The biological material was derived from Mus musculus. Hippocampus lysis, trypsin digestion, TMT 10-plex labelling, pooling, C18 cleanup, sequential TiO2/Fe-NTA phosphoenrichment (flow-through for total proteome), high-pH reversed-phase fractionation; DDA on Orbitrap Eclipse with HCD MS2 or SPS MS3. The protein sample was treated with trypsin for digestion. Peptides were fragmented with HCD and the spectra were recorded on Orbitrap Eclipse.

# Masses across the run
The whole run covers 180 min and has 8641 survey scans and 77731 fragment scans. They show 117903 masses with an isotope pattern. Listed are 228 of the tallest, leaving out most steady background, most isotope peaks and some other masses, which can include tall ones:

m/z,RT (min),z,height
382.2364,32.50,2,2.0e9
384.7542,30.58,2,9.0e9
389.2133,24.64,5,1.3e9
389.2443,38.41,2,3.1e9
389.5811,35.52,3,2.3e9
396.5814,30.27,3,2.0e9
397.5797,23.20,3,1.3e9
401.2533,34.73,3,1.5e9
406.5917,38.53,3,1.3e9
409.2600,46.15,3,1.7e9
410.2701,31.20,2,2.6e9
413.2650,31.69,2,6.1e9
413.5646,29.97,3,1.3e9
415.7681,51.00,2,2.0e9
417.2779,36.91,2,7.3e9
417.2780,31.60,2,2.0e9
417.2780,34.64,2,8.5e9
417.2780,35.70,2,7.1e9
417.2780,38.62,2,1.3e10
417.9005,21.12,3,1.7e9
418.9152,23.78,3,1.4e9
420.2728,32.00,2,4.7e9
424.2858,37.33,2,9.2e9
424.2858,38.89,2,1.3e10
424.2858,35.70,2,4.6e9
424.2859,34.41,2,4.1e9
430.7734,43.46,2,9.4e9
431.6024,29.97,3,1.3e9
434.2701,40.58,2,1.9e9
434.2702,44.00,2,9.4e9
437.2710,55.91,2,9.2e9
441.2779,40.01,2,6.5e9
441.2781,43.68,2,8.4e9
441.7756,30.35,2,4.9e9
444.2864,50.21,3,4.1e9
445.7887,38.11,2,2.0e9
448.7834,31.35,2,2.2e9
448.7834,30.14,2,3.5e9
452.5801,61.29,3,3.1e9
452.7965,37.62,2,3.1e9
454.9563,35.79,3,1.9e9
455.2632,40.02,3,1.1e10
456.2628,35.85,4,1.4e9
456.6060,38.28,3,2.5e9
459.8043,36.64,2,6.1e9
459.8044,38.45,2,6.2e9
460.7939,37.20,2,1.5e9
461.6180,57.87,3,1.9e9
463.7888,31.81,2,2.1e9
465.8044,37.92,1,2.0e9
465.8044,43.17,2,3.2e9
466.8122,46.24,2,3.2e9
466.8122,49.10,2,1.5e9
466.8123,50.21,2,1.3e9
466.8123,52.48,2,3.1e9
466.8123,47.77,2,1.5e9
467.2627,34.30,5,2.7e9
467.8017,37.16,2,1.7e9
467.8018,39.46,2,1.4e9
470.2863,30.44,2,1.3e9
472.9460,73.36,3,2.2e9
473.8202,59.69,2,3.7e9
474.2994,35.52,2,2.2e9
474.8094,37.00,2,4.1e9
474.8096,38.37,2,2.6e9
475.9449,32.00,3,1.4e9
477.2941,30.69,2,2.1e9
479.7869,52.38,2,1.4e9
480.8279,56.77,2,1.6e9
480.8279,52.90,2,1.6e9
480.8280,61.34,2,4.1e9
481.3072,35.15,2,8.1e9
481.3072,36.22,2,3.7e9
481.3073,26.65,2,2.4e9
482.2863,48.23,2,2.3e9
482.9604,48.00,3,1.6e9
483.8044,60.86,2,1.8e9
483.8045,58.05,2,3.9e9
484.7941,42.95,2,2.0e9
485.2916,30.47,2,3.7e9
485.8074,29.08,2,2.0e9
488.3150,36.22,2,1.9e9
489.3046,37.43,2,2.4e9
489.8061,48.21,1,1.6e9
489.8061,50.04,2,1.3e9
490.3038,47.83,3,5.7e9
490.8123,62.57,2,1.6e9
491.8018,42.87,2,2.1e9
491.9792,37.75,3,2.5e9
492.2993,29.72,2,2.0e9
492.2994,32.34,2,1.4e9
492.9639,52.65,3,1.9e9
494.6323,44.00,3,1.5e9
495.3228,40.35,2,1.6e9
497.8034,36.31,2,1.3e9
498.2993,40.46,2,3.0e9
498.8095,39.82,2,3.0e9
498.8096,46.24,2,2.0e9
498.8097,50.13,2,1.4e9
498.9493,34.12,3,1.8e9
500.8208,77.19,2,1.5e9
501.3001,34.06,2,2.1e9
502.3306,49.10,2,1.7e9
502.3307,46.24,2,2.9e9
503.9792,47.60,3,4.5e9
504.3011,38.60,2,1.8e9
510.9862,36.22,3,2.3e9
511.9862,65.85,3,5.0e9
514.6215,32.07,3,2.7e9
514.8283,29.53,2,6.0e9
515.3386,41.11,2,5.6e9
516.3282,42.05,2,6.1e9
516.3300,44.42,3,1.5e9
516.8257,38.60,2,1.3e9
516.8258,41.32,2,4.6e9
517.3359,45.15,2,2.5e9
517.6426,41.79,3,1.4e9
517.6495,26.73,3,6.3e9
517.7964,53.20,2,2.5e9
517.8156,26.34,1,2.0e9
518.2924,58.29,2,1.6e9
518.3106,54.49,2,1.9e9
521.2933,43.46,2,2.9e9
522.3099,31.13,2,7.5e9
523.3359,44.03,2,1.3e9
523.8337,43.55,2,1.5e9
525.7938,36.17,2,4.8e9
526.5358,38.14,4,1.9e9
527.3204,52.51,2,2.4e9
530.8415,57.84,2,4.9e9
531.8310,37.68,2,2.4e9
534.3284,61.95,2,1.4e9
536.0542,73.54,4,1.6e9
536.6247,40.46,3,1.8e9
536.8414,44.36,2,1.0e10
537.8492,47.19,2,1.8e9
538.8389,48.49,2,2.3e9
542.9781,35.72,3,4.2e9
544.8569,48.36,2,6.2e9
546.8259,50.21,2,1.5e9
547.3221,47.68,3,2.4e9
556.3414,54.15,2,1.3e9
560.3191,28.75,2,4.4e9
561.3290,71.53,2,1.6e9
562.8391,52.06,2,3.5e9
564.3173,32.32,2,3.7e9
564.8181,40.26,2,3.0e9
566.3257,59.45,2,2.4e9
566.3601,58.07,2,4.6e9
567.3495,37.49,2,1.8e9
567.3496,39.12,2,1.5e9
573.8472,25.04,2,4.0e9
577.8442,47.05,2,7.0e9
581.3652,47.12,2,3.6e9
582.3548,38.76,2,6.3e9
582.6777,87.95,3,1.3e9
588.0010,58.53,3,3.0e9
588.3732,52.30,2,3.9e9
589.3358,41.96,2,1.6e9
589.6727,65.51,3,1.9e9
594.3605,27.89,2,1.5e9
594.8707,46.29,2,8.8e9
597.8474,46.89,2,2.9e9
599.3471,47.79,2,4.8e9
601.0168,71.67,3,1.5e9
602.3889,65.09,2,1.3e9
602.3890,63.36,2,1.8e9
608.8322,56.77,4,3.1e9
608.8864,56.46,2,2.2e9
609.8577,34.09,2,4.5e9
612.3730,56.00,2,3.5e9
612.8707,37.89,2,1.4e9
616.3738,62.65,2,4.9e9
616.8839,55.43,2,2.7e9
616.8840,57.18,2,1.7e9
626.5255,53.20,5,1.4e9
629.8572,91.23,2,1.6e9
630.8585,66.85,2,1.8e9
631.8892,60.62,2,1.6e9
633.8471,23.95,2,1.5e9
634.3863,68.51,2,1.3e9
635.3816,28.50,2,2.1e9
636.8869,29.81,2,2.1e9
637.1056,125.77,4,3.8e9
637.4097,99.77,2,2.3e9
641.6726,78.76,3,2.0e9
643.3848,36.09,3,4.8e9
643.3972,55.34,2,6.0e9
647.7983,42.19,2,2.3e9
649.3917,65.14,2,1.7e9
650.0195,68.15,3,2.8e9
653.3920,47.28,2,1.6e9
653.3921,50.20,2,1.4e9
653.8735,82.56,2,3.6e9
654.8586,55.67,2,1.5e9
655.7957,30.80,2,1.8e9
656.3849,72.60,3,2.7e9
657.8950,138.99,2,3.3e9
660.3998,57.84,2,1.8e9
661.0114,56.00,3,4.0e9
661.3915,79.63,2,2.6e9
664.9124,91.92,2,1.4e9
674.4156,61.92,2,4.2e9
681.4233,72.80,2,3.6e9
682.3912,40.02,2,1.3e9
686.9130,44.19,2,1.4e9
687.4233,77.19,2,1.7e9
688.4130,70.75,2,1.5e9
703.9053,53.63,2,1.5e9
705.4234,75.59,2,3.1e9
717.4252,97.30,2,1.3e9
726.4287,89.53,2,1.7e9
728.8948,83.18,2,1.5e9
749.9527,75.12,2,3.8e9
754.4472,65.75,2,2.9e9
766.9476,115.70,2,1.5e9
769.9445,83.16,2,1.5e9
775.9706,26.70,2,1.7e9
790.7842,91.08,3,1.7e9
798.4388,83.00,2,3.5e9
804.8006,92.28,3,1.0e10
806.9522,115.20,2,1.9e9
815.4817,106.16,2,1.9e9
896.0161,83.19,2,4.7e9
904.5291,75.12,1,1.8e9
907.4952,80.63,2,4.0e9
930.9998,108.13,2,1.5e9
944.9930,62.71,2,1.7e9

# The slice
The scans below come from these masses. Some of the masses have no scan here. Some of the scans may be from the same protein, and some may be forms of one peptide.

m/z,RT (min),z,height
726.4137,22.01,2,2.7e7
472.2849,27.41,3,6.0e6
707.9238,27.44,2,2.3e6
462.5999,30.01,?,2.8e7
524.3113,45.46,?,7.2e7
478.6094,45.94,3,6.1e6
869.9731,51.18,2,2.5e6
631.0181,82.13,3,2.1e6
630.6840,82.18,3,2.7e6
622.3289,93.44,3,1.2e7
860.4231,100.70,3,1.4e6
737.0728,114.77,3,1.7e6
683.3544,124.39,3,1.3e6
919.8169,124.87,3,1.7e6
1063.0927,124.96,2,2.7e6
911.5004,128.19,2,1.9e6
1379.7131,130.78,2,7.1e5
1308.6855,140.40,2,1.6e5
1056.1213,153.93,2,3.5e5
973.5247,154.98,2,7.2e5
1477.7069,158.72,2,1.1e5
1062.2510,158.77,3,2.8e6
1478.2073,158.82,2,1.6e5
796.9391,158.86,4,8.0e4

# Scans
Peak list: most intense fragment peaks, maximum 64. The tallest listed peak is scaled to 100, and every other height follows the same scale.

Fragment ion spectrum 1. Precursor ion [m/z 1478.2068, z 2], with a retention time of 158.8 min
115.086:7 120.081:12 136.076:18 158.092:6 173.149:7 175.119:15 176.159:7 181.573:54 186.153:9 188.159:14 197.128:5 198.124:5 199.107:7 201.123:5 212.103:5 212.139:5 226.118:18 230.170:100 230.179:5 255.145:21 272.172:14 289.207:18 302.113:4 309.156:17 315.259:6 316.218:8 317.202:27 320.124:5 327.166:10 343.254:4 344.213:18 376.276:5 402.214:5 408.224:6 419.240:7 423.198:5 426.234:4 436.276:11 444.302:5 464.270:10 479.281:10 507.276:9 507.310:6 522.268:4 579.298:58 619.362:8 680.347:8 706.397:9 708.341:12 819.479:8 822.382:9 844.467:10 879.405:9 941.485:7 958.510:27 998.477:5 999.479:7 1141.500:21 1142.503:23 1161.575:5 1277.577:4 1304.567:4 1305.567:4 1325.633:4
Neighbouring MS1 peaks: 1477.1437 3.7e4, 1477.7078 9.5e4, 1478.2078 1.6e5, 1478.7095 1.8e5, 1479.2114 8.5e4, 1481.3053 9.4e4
Annotation: 120.08 -> imm F; 136.08 -> imm Y; 158.09 -> y(1)-NH3; 175.12 -> y(1); 198.12 -> internal PQ-CO; 201.12 -> internal TV; 212.10 -> internal NP; 226.12 -> internal PQ; 230.17 -> cleaved tag; 255.15 -> y(2)-NH3; 272.17 -> y(2); 289.21 -> a(1); 309.16 -> internal PQT-H2O; 317.20 -> b(1); 320.12 -> internal GFD; 327.17 -> internal PQT; 402.21 -> y(3)-NH3; 419.24 -> y(3); 426.23 -> internal PQTV; 436.28 -> a(2); 464.27 -> b(2); 579.30 -> b(3); 619.36 -> y(5); 680.35 -> a(4); 708.34 -> b(4); 822.38 -> b(5); 844.47 -> y(7); 879.41 -> b(6); 941.49 -> y(8)-NH3; 958.51 -> y(8); 1141.50 -> b(8); 1142.50 -> b(8) isotope; 1304.57 -> b(9); 1305.57 -> b(9) isotope
Proposed peptide: (+229.16)-SFDENGFDYLLTYSDNPQTVFPR via the M+1 peak, probability 99%
From: StAR-related lipid transfer protein 7, mitochondrial (Stard7, Q8R1R3)

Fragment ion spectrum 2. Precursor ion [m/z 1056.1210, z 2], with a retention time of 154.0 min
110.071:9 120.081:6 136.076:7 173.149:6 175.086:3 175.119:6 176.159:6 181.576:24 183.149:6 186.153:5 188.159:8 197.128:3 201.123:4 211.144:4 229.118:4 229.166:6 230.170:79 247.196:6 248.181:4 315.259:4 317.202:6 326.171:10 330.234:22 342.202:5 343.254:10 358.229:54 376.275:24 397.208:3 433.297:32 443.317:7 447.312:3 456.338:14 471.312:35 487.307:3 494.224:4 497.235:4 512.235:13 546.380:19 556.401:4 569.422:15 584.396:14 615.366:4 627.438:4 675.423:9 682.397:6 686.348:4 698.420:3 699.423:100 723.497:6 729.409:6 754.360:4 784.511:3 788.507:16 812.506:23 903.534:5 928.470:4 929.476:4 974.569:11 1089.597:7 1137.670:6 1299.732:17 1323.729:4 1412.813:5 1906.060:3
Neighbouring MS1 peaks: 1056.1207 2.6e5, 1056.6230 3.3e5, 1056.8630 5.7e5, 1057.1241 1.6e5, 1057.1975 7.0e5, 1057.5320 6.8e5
Annotation: 183.15 -> internal LP-CO; 201.12 -> internal LD-CO; 211.14 -> internal LP; 229.12 -> internal LD; 230.17 -> cleaved tag; 326.17 -> internal DLP; 330.23 -> a(1); 342.20 -> internal LLD; 358.23 -> b(1); 376.28 -> y(1); 397.21 -> internal PLDA; 433.30 -> y(2); 443.32 -> a(2); 471.31 -> b(2); 512.24 -> internal PLDAD; 546.38 -> y(3); 556.40 -> a(3); 584.40 -> b(3); 675.42 -> y(4); 682.40 -> b(4)-NH3; 699.42 -> b(4); 784.51 -> a(5); 788.51 -> y(5); 812.51 -> b(5); 903.53 -> y(6); 974.57 -> y(7); 1089.60 -> y(8); 1137.67 -> b(8); 1299.73 -> y(10); 1323.73 -> b(10); 1412.81 -> y(11)
Proposed peptide: (+229.16)-QLLDLPLDADLEIGK(+229.16), probability 99%
From: Centromere/kinetochore protein zw10 homolog (Zw10, O54692)

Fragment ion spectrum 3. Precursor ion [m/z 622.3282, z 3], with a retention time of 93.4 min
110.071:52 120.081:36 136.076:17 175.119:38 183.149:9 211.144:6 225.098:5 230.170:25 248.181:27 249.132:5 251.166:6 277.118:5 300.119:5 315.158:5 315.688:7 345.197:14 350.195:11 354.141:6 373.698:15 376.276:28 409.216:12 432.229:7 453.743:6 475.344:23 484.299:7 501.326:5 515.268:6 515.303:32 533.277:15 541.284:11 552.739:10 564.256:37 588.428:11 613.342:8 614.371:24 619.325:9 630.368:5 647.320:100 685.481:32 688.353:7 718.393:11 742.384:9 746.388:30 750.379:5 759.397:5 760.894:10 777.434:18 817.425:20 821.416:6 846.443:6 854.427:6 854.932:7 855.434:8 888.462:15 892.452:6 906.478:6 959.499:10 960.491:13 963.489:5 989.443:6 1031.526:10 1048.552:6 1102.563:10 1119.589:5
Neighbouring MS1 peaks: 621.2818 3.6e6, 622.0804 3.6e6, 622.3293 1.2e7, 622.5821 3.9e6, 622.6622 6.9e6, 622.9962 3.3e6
Annotation: 120.08 -> imm F; 175.12 -> y(1); 230.17 -> cleaved tag; 251.17 -> y(4)++; 277.12 -> internal FE; 315.69 -> y(5)++; 345.20 -> b(1); 432.23 -> b(2); 453.74 -> y(7)++; 484.30 -> y(4)-NH3; 501.33 -> y(4); 515.27 -> b(3)-H2O; 533.28 -> b(3); 613.34 -> y(5)-NH3; 619.33 -> a(4); 630.37 -> y(5); 647.32 -> b(4); 718.39 -> a(5); 742.38 -> y(6)-NH3; 746.39 -> b(5); 760.89 -> y(14)++; 817.43 -> b(6); 888.46 -> b(7); 906.48 -> y(7); 959.50 -> b(8); 960.49 -> y(8)-NH3; 1031.53 -> y(9)-NH3; 1048.55 -> y(9); 1102.56 -> y(10)-NH3; 1119.59 -> y(10)
Proposed peptide: (+229.16)-DSTNVAAAFEEAVRR, probability 99%
From: Ras-related protein Rab-9A (Rab9a, Q9R0M6)

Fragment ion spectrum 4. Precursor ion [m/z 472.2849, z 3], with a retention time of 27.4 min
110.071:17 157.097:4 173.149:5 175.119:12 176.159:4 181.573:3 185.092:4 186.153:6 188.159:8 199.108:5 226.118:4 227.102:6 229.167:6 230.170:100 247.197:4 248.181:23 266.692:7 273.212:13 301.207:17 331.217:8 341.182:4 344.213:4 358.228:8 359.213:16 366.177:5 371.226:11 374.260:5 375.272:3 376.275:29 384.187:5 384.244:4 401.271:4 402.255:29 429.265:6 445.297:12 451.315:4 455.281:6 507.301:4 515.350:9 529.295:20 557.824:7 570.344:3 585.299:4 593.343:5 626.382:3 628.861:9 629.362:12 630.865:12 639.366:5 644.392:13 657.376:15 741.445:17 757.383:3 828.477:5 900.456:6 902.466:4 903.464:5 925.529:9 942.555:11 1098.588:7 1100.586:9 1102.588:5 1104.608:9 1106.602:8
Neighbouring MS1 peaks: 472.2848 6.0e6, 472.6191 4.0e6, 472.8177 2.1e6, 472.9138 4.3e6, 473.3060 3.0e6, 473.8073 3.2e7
Annotation: 230.17 -> cleaved tag; 266.69 -> y(2)++; 273.21 -> a(1); 301.21 -> b(1); 371.23 -> y(4)-NH3++; 374.26 -> a(2); 376.28 -> y(1); 384.24 -> b(2)-H2O; 402.26 -> b(2); 445.30 -> a(3); 455.28 -> b(3)-H2O; 507.30 -> y(7)++; 515.35 -> y(2)-NH3; 557.82 -> y(8)++; 570.34 -> b(4); 639.37 -> b(5)-H2O; 644.39 -> y(3)-NH3; 657.38 -> b(5); 741.45 -> y(4)-NH3; 828.48 -> y(5)-NH3; 925.53 -> y(6)-NH3; 942.56 -> y(6)
Proposed peptide: (+229.16)-ATAPSPERK(+229.16), probability 99%
From: StAR-related lipid transfer protein 7, mitochondrial (Stard7, Q8R1R3)

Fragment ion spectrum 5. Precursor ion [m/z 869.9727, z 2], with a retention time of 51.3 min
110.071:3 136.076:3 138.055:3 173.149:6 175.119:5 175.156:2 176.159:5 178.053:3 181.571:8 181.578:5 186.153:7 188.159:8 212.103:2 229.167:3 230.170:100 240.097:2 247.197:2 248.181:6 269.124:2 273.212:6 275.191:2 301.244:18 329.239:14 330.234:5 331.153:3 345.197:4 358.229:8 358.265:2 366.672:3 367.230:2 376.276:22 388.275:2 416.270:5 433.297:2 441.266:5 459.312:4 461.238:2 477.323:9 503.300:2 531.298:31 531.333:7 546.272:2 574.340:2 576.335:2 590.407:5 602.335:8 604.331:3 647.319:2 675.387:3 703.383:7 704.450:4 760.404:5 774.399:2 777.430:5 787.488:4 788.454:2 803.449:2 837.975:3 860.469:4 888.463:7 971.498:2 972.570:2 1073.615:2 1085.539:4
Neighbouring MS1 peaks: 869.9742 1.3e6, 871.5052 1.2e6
Annotation: 230.17 -> cleaved tag; 301.24 -> a(1); 329.24 -> b(1); 358.27 -> y(1)-H2O; 376.28 -> y(1); 388.28 -> a(2); 416.27 -> b(2); 459.31 -> y(2)-H2O; 477.32 -> y(2); 503.30 -> a(3); 531.30 -> b(3); 574.34 -> a(4); 590.41 -> y(3); 602.34 -> b(4); 675.39 -> a(5); 703.38 -> b(5); 704.45 -> y(4); 760.40 -> b(6); 787.49 -> y(5)-CH4SO; 837.98 -> precursor-CH4SO++; 860.47 -> a(7); 888.46 -> b(7); 971.50 -> b(8)-CH4SO; 972.57 -> y(7)-CH4SO; 1073.62 -> y(8)-CH4SO; 1085.54 -> b(9)-CH4SO
Proposed peptide: (+229.16)-VSDATGQM(+15.99)NLTK(+229.16), probability 99%
From: Macrophage-capping protein (Capg, P24452)

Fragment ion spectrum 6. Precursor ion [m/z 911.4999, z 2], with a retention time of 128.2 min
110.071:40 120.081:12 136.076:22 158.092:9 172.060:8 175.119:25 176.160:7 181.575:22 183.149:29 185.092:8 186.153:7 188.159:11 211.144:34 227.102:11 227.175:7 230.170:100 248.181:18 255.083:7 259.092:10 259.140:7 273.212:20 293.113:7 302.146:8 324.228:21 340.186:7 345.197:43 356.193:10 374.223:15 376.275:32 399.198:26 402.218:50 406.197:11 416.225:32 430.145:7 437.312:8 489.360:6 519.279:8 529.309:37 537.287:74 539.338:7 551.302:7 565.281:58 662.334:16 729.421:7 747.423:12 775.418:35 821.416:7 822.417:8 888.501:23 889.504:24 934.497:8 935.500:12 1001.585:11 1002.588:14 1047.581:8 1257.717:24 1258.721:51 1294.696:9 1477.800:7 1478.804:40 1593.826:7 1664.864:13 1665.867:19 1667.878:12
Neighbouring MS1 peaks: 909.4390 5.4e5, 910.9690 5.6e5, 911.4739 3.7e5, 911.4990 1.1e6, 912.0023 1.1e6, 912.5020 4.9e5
Annotation: 136.08 -> imm Y; 158.09 -> y(1)-NH3; 175.12 -> y(1); 183.15 -> internal PI-CO; 185.09 -> internal PS; 211.14 -> internal PI; 227.18 -> internal II; 230.17 -> cleaved tag; 293.11 -> internal YE; 302.15 -> y(3)-NH3; 324.23 -> internal PII; 340.19 -> internal EIP; 345.20 -> b(1); 374.22 -> a(2); 399.20 -> y(4)-NH3; 402.22 -> b(2); 406.20 -> internal LYE; 416.23 -> y(4); 437.31 -> internal PIIL; 519.28 -> internal ILYE; 529.31 -> y(5); 537.29 -> a(3); 565.28 -> b(3); 662.33 -> b(4); 729.42 -> internal PIILYE; 747.42 -> a(5); 775.42 -> b(5); 821.42 -> y(7); 822.42 -> y(7) isotope; 888.50 -> b(6); 889.50 -> b(6) isotope; 934.50 -> y(8); 1001.59 -> b(7); 1047.58 -> y(9); 1257.72 -> y(11); 1477.80 -> y(13)
Proposed peptide: (+229.16)-DGYPIILYEIPSGR, probability 99%
From: Jouberin (Ahi1, Q8K3E5)

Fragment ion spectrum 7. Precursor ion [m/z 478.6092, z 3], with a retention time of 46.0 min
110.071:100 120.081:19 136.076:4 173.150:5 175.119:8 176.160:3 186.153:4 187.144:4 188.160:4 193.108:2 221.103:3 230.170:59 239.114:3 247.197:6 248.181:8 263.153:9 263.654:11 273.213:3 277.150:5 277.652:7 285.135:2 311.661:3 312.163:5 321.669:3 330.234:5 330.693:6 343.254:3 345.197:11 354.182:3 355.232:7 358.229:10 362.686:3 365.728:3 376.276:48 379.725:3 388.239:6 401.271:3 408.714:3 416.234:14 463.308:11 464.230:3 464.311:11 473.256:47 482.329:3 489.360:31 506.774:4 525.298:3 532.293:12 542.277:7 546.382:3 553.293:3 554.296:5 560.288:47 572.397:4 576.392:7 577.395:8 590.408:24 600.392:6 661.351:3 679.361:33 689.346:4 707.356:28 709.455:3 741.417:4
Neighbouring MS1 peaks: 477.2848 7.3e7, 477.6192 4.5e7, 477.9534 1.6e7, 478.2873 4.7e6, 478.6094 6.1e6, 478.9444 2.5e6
Annotation: 110.07 -> imm H; 120.08 -> imm F; 221.10 -> internal HT-H2O; 230.17 -> cleaved tag; 239.11 -> internal HT; 285.14 -> internal FH; 330.23 -> a(1); 355.23 -> y(4)-H2O++; 358.23 -> b(1); 376.28 -> y(1); 464.23 -> b(6)-H2O++; 473.26 -> b(2); 489.36 -> y(2); 532.29 -> a(3); 542.28 -> b(3)-H2O; 560.29 -> b(3); 572.40 -> y(3)-H2O; 590.41 -> y(3); 679.36 -> a(4); 689.35 -> b(4)-H2O; 707.36 -> b(4); 709.46 -> y(4)-H2O
Proposed peptide: (+229.16)-QDSFHTLK(+229.16), probability 99%
From: Ras-related protein Rab-31 (Rab31, Q921E2)

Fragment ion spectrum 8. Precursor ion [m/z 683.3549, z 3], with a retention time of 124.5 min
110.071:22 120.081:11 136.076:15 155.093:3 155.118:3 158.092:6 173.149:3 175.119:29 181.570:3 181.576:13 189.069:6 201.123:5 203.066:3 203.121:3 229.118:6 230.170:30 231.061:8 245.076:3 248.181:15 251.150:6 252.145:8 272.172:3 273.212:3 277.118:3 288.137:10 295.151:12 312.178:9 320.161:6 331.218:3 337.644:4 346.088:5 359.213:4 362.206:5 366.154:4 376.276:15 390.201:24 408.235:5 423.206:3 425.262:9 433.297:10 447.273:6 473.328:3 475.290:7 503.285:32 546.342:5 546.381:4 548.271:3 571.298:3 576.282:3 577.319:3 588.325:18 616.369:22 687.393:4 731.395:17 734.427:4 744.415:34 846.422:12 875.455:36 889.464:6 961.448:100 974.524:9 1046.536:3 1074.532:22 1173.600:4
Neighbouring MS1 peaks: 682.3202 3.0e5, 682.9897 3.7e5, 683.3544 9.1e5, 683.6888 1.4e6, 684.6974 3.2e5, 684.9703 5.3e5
Annotation: 110.07 -> imm H; 136.08 -> imm Y; 158.09 -> y(1)-NH3; 175.12 -> y(1); 189.07 -> internal MG; 201.12 -> internal LD-CO; 203.07 -> internal DD-CO; 229.12 -> internal LD; 230.17 -> cleaved tag; 231.06 -> internal DD; 251.15 -> internal IH; 288.14 -> internal VMG; 295.15 -> y(2)-NH3; 312.18 -> y(2); 320.16 -> internal GVY; 346.09 -> internal DDD; 362.21 -> a(1); 390.20 -> b(1); 408.24 -> y(3)-NH3; 425.26 -> y(3); 475.29 -> a(2); 503.29 -> b(2); 571.30 -> y(4)-NH3; 588.33 -> y(4); 616.37 -> b(3); 687.39 -> y(5); 731.40 -> b(4); 744.42 -> y(6); 846.42 -> b(5); 875.46 -> y(7); 961.45 -> b(6); 974.52 -> y(8); 1046.54 -> a(7); 1074.53 -> b(7); 1173.60 -> b(8)
Proposed peptide: (+229.16)-C(+57.02)LLDDDLVMGVYIHR, probability 99%
From: Jouberin (Ahi1, Q8K3E5)

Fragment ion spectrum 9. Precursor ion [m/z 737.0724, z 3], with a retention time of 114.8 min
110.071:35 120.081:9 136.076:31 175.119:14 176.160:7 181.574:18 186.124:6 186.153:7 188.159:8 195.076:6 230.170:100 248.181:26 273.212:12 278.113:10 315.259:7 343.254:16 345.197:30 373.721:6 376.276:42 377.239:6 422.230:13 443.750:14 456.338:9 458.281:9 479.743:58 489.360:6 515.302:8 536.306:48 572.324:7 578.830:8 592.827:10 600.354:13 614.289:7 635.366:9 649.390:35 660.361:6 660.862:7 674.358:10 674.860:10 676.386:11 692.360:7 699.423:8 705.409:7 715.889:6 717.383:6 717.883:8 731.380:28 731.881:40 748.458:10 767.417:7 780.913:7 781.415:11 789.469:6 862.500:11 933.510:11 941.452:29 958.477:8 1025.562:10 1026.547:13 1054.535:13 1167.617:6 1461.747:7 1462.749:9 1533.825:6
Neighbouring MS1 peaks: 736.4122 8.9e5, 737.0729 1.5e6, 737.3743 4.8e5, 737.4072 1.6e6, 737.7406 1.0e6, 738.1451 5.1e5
Annotation: 136.08 -> imm Y; 230.17 -> cleaved tag; 278.11 -> internal YN; 345.20 -> b(1); 376.28 -> y(1); 422.23 -> b(6)++; 458.28 -> b(2); 479.74 -> b(7)++; 515.30 -> b(3); 536.31 -> y(2); 572.32 -> b(4); 592.83 -> b(9)++; 649.39 -> y(3); 674.36 -> b(10)++; 674.86 -> b(10)++ isotope; 731.38 -> b(11)++; 731.88 -> b(11)++ isotope; 748.46 -> y(4); 780.91 -> b(12)++; 781.42 -> b(12)++ isotope; 862.50 -> y(5); 941.45 -> b(7)-NH3; 958.48 -> b(7); 1025.56 -> y(6); 1054.54 -> b(8)-NH3; 1167.62 -> b(9)-NH3; 1461.75 -> b(11); 1462.75 -> b(11) isotope
Proposed peptide: (+229.16)-DLGGRDDLLYNVIC(+57.02)K(+229.16), probability 99%
From: Ephrin type-B receptor 3 (Ephb3, P54754)

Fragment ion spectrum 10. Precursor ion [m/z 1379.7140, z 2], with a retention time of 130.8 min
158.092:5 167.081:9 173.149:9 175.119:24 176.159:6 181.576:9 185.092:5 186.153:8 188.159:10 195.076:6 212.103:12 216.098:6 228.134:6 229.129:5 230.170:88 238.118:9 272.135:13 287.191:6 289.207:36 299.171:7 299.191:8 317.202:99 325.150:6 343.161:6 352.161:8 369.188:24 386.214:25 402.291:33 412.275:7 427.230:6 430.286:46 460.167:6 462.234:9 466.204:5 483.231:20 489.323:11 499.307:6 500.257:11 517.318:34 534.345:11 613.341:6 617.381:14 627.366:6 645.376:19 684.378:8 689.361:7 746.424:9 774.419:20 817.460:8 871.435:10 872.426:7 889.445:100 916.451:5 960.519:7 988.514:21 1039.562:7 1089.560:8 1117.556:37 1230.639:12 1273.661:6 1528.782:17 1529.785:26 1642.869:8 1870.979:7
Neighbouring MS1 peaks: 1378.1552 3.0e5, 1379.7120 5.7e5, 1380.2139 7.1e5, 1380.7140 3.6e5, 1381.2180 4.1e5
Annotation: 158.09 -> y(1)-NH3; 167.08 -> internal PS-H2O; 175.12 -> y(1); 185.09 -> internal PS; 212.10 -> internal NP; 216.10 -> internal SQ; 228.13 -> internal LN; 230.17 -> cleaved tag; 272.14 -> y(2)-NH3; 289.21 -> a(1); 299.17 -> internal GLQ; 317.20 -> b(1); 343.16 -> internal PSAS; 369.19 -> y(3)-NH3; 386.21 -> y(3); 402.29 -> a(2); 412.28 -> b(2)-H2O; 427.23 -> internal QALN; 430.29 -> b(2); 460.17 -> internal SQED; 483.23 -> y(4)-NH3; 489.32 -> a(3); 499.31 -> b(3)-H2O; 500.26 -> y(4); 517.32 -> b(3); 613.34 -> y(5); 617.38 -> a(4); 627.37 -> b(4)-H2O; 645.38 -> b(4); 684.38 -> y(6); 746.42 -> a(5); 774.42 -> b(5); 871.44 -> b(6)-H2O; 872.43 -> b(6)-NH3; 889.45 -> b(6); 960.52 -> a(7); 988.51 -> b(7); 1039.56 -> y(10); 1089.56 -> a(8); 1117.56 -> b(8); 1230.64 -> b(9); 1273.66 -> y(12); 1528.78 -> y(15); 1529.79 -> y(15) isotope
Proposed peptide: (+229.16)-SISQEDVELPSASFGGLQALNPNR, probability 99%
From: Protein FAM163B (Fam163b, Q8BUM6)

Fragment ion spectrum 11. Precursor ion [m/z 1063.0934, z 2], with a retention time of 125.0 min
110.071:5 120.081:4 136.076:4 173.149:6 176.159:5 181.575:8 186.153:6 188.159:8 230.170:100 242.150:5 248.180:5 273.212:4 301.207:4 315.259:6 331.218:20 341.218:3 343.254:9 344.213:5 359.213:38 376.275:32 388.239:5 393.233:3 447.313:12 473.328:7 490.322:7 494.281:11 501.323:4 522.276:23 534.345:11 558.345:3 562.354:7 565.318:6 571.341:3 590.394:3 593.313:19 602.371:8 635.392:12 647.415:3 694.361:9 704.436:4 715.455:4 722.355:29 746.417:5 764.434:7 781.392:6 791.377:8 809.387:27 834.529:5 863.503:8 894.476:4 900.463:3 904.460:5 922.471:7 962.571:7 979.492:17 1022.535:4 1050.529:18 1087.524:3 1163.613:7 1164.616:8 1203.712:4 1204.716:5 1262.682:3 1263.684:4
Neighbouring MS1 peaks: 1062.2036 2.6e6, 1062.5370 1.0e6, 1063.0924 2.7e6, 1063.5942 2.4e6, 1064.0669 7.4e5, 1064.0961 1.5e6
Annotation: 136.08 -> imm Y; 230.17 -> cleaved tag; 242.15 -> internal IGA; 331.22 -> a(1); 341.22 -> internal GAIV; 359.21 -> b(1); 376.28 -> y(1); 447.31 -> y(2); 494.28 -> a(2); 522.28 -> b(2); 534.35 -> y(3); 565.32 -> a(3); 593.31 -> b(3); 635.39 -> y(4); 694.36 -> a(4); 722.36 -> b(4); 746.42 -> y(5)-H2O; 764.43 -> y(5); 781.39 -> a(5); 791.38 -> b(5)-H2O; 809.39 -> b(5); 863.50 -> y(6); 894.48 -> a(6); 904.46 -> b(6)-H2O; 922.47 -> b(6); 962.57 -> y(7); 979.49 -> b(7); 1022.54 -> a(8); 1050.53 -> b(8); 1163.61 -> b(9); 1164.62 -> b(9) isotope; 1203.71 -> y(10); 1204.72 -> y(10) isotope; 1262.68 -> b(10); 1263.68 -> b(10) isotope
Proposed peptide: (+229.16)-EYAESIGAIVVETSAK(+229.16), probability 99%
From: Ras-related protein Rab-31 (Rab31, Q921E2)

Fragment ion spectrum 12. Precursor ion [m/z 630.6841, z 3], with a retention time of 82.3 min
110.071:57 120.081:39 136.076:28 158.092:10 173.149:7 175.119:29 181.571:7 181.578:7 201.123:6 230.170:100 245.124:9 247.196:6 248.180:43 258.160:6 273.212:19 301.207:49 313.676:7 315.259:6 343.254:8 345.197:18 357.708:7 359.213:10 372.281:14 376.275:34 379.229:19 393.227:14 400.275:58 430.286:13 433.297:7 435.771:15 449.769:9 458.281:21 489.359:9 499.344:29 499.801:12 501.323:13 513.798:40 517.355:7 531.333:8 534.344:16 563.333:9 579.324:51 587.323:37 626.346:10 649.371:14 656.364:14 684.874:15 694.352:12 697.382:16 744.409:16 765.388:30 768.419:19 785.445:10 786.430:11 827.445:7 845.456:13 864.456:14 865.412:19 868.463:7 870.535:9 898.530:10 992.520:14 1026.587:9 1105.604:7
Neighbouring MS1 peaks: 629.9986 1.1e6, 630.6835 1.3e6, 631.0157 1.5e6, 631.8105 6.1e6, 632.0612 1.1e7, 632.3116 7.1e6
Annotation: 120.08 -> imm F; 158.09 -> y(1)-NH3; 175.12 -> y(1); 230.17 -> cleaved tag; 245.12 -> y(2)-NH3; 258.16 -> b(2)++; 313.68 -> b(3)-NH3++; 357.71 -> b(4)++; 359.21 -> b(1); 393.23 -> b(5)++; 449.77 -> b(6)++; 513.80 -> b(7)++; 563.33 -> b(8)++; 579.32 -> y(5); 626.35 -> b(3)-NH3; 656.36 -> b(10)++; 684.87 -> b(11)++; 694.35 -> y(6); 697.38 -> b(4)-NH3; 765.39 -> y(7); 768.42 -> b(5)-NH3; 785.45 -> b(5); 864.46 -> y(8); 870.54 -> a(6); 898.53 -> b(6); 992.52 -> y(9); 1026.59 -> b(7); 1105.60 -> y(10)
Proposed peptide: (+229.16)-ERQAALQVADGFISR, probability 99%
From: Macrophage-capping protein (Capg, P24452)

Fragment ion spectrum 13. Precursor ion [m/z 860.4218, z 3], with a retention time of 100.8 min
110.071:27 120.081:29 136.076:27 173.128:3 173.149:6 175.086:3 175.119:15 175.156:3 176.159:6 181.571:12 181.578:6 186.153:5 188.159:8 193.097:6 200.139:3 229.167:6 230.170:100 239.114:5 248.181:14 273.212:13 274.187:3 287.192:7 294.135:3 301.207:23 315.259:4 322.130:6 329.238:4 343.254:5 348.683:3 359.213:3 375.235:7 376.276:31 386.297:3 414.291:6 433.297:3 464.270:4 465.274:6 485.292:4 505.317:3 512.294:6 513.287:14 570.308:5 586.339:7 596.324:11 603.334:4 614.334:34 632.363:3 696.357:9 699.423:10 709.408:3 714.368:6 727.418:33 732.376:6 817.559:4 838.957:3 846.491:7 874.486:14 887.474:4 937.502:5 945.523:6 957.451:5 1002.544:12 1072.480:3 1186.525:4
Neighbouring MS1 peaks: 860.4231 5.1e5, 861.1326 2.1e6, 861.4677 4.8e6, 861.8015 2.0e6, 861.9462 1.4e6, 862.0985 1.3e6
Annotation: no ion series assigned
Proposed peptide: none found

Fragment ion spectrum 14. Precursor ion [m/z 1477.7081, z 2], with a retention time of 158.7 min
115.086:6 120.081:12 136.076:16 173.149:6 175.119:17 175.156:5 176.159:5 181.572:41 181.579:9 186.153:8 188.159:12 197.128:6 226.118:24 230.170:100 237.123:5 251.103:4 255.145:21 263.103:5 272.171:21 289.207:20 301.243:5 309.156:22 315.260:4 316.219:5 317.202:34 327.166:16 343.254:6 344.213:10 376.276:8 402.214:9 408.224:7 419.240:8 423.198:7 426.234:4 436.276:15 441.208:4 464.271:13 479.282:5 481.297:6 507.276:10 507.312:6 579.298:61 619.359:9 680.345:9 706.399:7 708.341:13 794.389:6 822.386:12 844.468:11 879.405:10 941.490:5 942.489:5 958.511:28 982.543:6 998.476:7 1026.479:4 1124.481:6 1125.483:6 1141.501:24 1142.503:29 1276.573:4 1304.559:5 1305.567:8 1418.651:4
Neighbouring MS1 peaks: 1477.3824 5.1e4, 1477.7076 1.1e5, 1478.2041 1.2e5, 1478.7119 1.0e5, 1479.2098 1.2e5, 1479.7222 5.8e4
Annotation: 120.08 -> imm F; 136.08 -> imm Y; 175.12 -> y(1); 226.12 -> internal PQ; 230.17 -> cleaved tag; 251.10 -> internal YS; 255.15 -> y(2)-NH3; 263.10 -> internal FD; 272.17 -> y(2); 289.21 -> a(1); 309.16 -> internal PQT-H2O; 317.20 -> b(1); 327.17 -> internal PQT; 402.21 -> y(3)-NH3; 419.24 -> y(3); 426.23 -> internal PQTV; 436.28 -> a(2); 441.21 -> internal NPQT; 464.27 -> b(2); 579.30 -> b(3); 619.36 -> y(5); 680.35 -> a(4); 708.34 -> b(4); 794.39 -> a(5); 822.39 -> b(5); 844.47 -> y(7); 879.41 -> b(6); 941.49 -> y(8)-NH3; 942.49 -> y(8)-NH3 isotope; 958.51 -> y(8); 998.48 -> a(7); 1026.48 -> b(7); 1124.48 -> b(8)-NH3; 1125.48 -> b(8)-NH3 isotope; 1141.50 -> b(8); 1142.50 -> b(8) isotope; 1276.57 -> a(9); 1304.56 -> b(9)
Proposed peptide: (+229.16)-SFDENGFDYLLTYSDNPQTVFPR, probability 99%
From: StAR-related lipid transfer protein 7, mitochondrial (Stard7, Q8R1R3)

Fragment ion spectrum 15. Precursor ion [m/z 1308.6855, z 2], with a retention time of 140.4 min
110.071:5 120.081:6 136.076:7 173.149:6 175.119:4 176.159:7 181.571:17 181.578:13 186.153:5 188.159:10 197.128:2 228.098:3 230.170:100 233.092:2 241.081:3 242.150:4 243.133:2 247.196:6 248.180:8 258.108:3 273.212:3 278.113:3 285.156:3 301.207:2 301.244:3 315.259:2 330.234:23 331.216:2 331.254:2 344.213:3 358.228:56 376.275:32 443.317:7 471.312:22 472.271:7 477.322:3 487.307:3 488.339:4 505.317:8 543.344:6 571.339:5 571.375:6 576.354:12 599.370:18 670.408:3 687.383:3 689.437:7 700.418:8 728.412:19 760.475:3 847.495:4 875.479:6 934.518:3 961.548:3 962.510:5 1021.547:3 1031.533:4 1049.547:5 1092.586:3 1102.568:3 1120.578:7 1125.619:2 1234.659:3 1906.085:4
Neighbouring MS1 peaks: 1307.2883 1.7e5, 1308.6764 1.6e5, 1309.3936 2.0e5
Annotation: 120.08 -> imm F; 136.08 -> imm Y; 230.17 -> cleaved tag; 242.15 -> internal LQ; 243.13 -> internal IE; 258.11 -> internal QE; 278.11 -> internal YN; 330.23 -> a(1); 358.23 -> b(1); 376.28 -> y(1); 443.32 -> a(2); 471.31 -> b(2); 487.31 -> y(2)-H2O; 505.32 -> y(2); 571.38 -> a(3); 576.35 -> y(3); 599.37 -> b(3); 689.44 -> y(4); 700.42 -> a(4); 728.41 -> b(4); 760.48 -> y(5); 875.48 -> b(5); 934.52 -> a(6); 961.55 -> y(7); 962.51 -> b(6); 1021.55 -> a(7); 1031.53 -> b(7)-H2O; 1049.55 -> b(7); 1092.59 -> a(8); 1102.57 -> b(8)-H2O; 1120.58 -> b(8)
Proposed peptide: (+229.16)-QLQEFSSAIEEYNSALAEK(+229.16) via the M+1 peak, probability 99%
From: Centromere/kinetochore protein zw10 homolog (Zw10, O54692)

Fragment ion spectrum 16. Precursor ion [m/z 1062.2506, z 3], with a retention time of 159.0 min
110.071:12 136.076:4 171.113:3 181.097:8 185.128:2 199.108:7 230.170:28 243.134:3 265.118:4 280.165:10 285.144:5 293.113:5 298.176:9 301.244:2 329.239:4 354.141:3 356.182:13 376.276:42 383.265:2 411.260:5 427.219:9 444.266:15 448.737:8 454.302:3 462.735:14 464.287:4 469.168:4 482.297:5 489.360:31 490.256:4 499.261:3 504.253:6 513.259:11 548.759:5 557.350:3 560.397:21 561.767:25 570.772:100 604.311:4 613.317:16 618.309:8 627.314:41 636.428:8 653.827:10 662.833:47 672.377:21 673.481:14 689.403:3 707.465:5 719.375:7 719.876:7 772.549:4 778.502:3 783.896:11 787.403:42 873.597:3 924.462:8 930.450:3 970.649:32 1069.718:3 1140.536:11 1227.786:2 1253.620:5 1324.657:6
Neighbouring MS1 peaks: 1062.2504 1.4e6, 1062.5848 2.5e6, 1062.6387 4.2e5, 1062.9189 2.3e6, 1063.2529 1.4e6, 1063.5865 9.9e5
Annotation: 110.07 -> imm H; 136.08 -> imm Y; 171.11 -> internal AV; 181.10 -> internal PT-H2O; 185.13 -> internal LA; 199.11 -> internal PT; 230.17 -> cleaved tag; 243.13 -> internal IE; 265.12 -> internal EY-CO; 280.17 -> internal VPT-H2O; 293.11 -> internal EY; 298.18 -> internal VPT; 301.24 -> a(1); 329.24 -> b(1); 354.14 -> internal DHT; 376.28 -> y(1); 411.26 -> internal PTVL; 444.27 -> b(2); 462.74 -> b(6)++; 469.17 -> internal DDHT; 482.30 -> internal PTVLA; 489.36 -> y(2); 504.25 -> b(7)-H2O++; 513.26 -> b(7)++; 557.35 -> b(3); 560.40 -> y(3); 561.77 -> b(8)-H2O++; 570.77 -> b(8)++; 618.31 -> b(9)-H2O++; 627.31 -> b(9)++; 653.83 -> b(10)-H2O++; 662.83 -> b(10)++; 672.38 -> b(4); 673.48 -> y(4); 719.38 -> b(11)++; 719.88 -> b(11)++ isotope; 772.55 -> y(5); 783.90 -> b(12)++; 787.40 -> b(5); 873.60 -> y(6); 924.46 -> b(6); 970.65 -> y(7); 1069.72 -> y(8); 1140.54 -> b(8); 1227.79 -> y(10); 1253.62 -> b(9); 1324.66 -> b(10)
Proposed peptide: (+229.16)-VDIDDHTDLAIEYEVSAVPTVLAIK(+229.16), probability 99%
From: Thioredoxin, mitochondrial (Txn2, P97493)

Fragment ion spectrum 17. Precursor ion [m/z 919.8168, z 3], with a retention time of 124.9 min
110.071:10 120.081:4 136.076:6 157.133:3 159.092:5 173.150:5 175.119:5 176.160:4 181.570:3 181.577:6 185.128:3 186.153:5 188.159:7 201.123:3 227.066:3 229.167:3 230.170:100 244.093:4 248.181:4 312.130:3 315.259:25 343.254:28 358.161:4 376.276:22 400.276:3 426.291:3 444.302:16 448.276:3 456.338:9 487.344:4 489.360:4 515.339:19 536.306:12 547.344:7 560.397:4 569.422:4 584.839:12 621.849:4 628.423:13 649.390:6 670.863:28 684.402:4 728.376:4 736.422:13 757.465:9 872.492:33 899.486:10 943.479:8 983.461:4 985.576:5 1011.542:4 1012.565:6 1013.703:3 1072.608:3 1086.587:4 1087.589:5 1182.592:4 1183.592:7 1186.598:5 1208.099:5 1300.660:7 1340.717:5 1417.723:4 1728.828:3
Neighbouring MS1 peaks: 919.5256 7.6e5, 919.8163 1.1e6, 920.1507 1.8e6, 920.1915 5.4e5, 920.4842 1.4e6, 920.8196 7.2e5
Annotation: 136.08 -> imm Y; 157.13 -> internal AL-CO; 185.13 -> internal AL; 201.12 -> internal IS; 230.17 -> cleaved tag; 315.26 -> a(1); 343.25 -> b(1); 358.16 -> internal LED; 376.28 -> y(1); 426.29 -> b(2)-H2O; 444.30 -> b(2); 487.34 -> a(3); 515.34 -> b(3); 536.31 -> y(2); 584.84 -> y(7)++; 628.42 -> b(4); 649.39 -> y(3); 670.86 -> y(9)++; 728.38 -> y(10)++; 736.42 -> y(4); 757.47 -> b(5); 872.49 -> b(6); 899.49 -> y(5); 943.48 -> y(14)++; 985.58 -> b(7); 1012.57 -> y(6); 1072.61 -> b(8); 1182.59 -> b(19)-H2O++; 1208.10 -> y(19)++; 1340.72 -> y(9); 1417.72 -> b(11)
Proposed peptide: (+229.16)-ITALEDISTEDGDRLYSLC(+57.02)K(+229.16), probability 99%
From: Centromere/kinetochore protein zw10 homolog (Zw10, O54692)

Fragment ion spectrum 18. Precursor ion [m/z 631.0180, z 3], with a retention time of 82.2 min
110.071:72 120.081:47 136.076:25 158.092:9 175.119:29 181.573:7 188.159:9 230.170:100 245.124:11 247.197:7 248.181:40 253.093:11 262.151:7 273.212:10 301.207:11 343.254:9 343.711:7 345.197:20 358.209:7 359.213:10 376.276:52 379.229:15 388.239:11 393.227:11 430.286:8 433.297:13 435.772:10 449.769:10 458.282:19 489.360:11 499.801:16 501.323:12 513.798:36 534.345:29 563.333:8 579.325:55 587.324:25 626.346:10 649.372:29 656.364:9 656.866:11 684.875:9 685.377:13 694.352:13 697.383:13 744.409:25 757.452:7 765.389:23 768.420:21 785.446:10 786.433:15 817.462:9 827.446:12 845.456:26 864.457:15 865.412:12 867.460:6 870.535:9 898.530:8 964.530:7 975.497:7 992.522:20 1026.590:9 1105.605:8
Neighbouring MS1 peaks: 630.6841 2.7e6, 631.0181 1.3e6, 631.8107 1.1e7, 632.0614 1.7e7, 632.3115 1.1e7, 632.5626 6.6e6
Annotation: 120.08 -> imm F; 158.09 -> y(1)-NH3; 175.12 -> y(1); 230.17 -> cleaved tag; 245.12 -> y(2)-NH3; 262.15 -> y(2); 358.21 -> y(3)-NH3; 359.21 -> b(1); 393.23 -> b(5)++; 449.77 -> b(6)++; 513.80 -> b(7)++; 563.33 -> b(8)++; 579.33 -> y(5); 626.35 -> b(3)-NH3; 656.36 -> b(10)++; 656.87 -> b(10)++ isotope; 684.88 -> b(11)++; 685.38 -> b(11)++ isotope; 694.35 -> y(6); 697.38 -> b(4)-NH3; 757.45 -> a(5); 765.39 -> y(7); 768.42 -> b(5)-NH3; 785.45 -> b(5); 864.46 -> y(8); 870.54 -> a(6); 898.53 -> b(6); 975.50 -> y(9)-NH3; 992.52 -> y(9); 1026.59 -> b(7); 1105.61 -> y(10)
Proposed peptide: (+229.16)-ERQAALQVADGFISR via the M+1 peak, probability 99%
From: Macrophage-capping protein (Capg, P24452)

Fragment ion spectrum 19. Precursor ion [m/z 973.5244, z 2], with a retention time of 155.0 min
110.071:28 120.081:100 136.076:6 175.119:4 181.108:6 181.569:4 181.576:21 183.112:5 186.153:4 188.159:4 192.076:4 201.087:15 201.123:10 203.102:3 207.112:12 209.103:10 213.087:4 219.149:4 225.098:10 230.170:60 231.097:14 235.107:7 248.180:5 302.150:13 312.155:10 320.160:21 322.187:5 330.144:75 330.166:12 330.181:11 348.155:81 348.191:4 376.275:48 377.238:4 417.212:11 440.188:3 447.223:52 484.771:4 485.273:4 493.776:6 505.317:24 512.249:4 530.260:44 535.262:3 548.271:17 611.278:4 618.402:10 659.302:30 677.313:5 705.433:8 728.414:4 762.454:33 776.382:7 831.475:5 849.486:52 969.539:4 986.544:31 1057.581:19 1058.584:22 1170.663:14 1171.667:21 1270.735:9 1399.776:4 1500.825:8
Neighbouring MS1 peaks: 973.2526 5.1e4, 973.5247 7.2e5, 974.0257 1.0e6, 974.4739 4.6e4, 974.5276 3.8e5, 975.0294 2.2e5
Annotation: 110.07 -> imm H; 120.08 -> imm F; 181.11 -> internal AH-CO; 183.11 -> internal VT-H2O; 201.09 -> b(2); 201.12 -> internal VT; 203.10 -> internal TE-CO; 207.11 -> internal SF-CO; 209.10 -> internal AH; 213.09 -> internal TE-H2O; 225.10 -> internal HS; 230.17 -> cleaved tag; 231.10 -> internal TE; 235.11 -> internal SF; 312.16 -> internal VTE-H2O; 320.16 -> a(3); 322.19 -> internal LAH; 330.14 -> b(3)-H2O; 330.17 -> internal VTE; 330.18 -> internal FVT-H2O; 348.16 -> b(3); 348.19 -> internal FVT; 376.28 -> y(1); 447.22 -> b(4); 505.32 -> y(2); 530.26 -> b(5)-H2O; 548.27 -> b(5); 618.40 -> y(3); 659.30 -> b(6)-H2O; 677.31 -> b(6); 705.43 -> y(4); 762.45 -> y(5); 776.38 -> b(7); 831.48 -> y(6)-H2O; 849.49 -> y(6); 986.54 -> y(7); 1057.58 -> y(8); 1058.58 -> y(8) isotope; 1170.66 -> y(9)
Proposed peptide: (+42.01)-ASFVTEVLAHSGSLEK(+229.16), probability 99%
From: Centromere/kinetochore protein zw10 homolog (Zw10, O54692)

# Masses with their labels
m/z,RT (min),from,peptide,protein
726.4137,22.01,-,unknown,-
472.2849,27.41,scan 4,(+229.16)-ATAPSPERK(+229.16),Stard7
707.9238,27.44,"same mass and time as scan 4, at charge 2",(+229.16)-ATAPSPERK(+229.16),Stard7
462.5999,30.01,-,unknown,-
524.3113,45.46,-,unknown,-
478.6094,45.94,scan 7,(+229.16)-QDSFHTLK(+229.16),Rab31
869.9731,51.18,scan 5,(+229.16)-VSDATGQM(+15.99)NLTK(+229.16),Capg
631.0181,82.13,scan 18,(+229.16)-ERQAALQVADGFISR via the M+1 peak,Capg
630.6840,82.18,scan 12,(+229.16)-ERQAALQVADGFISR,Capg
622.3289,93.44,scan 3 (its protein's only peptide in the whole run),(+229.16)-DSTNVAAAFEEAVRR,Rab9a (rests on one peptide)
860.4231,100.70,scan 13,unknown,-
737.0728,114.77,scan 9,(+229.16)-DLGGRDDLLYNVIC(+57.02)K(+229.16),Ephb3
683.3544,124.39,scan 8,(+229.16)-C(+57.02)LLDDDLVMGVYIHR,Ahi1
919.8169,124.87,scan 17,(+229.16)-ITALEDISTEDGDRLYSLC(+57.02)K(+229.16),Zw10
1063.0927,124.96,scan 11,(+229.16)-EYAESIGAIVVETSAK(+229.16),Rab31
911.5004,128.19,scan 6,(+229.16)-DGYPIILYEIPSGR,Ahi1
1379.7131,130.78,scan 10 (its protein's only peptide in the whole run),(+229.16)-SISQEDVELPSASFGGLQALNPNR,Fam163b (rests on one peptide)
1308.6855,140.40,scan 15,(+229.16)-QLQEFSSAIEEYNSALAEK(+229.16) via the M+1 peak,Zw10
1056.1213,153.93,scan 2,(+229.16)-QLLDLPLDADLEIGK(+229.16),Zw10
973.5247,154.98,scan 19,(+42.01)-ASFVTEVLAHSGSLEK(+229.16),Zw10
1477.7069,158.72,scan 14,(+229.16)-SFDENGFDYLLTYSDNPQTVFPR,Stard7
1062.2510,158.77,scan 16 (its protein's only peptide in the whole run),(+229.16)-VDIDDHTDLAIEYEVSAVPTVLAIK(+229.16),Txn2 (rests on one peptide)
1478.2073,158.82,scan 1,(+229.16)-SFDENGFDYLLTYSDNPQTVFPR via the M+1 peak,Stard7
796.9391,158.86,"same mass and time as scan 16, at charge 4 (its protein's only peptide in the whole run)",(+229.16)-VDIDDHTDLAIEYEVSAVPTVLAIK(+229.16),Txn2 (rests on one peptide)

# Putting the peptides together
- Scans 1, 4 and 14: 2 peptides of StAR-related lipid transfer protein 7, mitochondrial (Stard7, Q8R1R3). These scans cover residues 281-303 and 352-360 of its 373 residues.
- Scans 2, 15, 17 and 19: 4 peptides of Centromere/kinetochore protein zw10 homolog (Zw10, O54692). These scans cover residues 2-17, 111-129, 306-320 and 668-687 of its 779 residues.
- Scans 5, 12 and 18: 2 peptides of Macrophage-capping protein (Capg, P24452). These scans cover residues 258-269 and 309-323 of its 352 residues.
- Scans 6 and 8: 2 peptides of Jouberin (Ahi1, Q8K3E5). These scans cover residues 187-201 and 482-495 of its 1047 residues.
- Scans 7 and 11: 2 peptides of Ras-related protein Rab-31 (Rab31, Q921E2). These scans cover residues 91-98 and 136-151 of its 195 residues.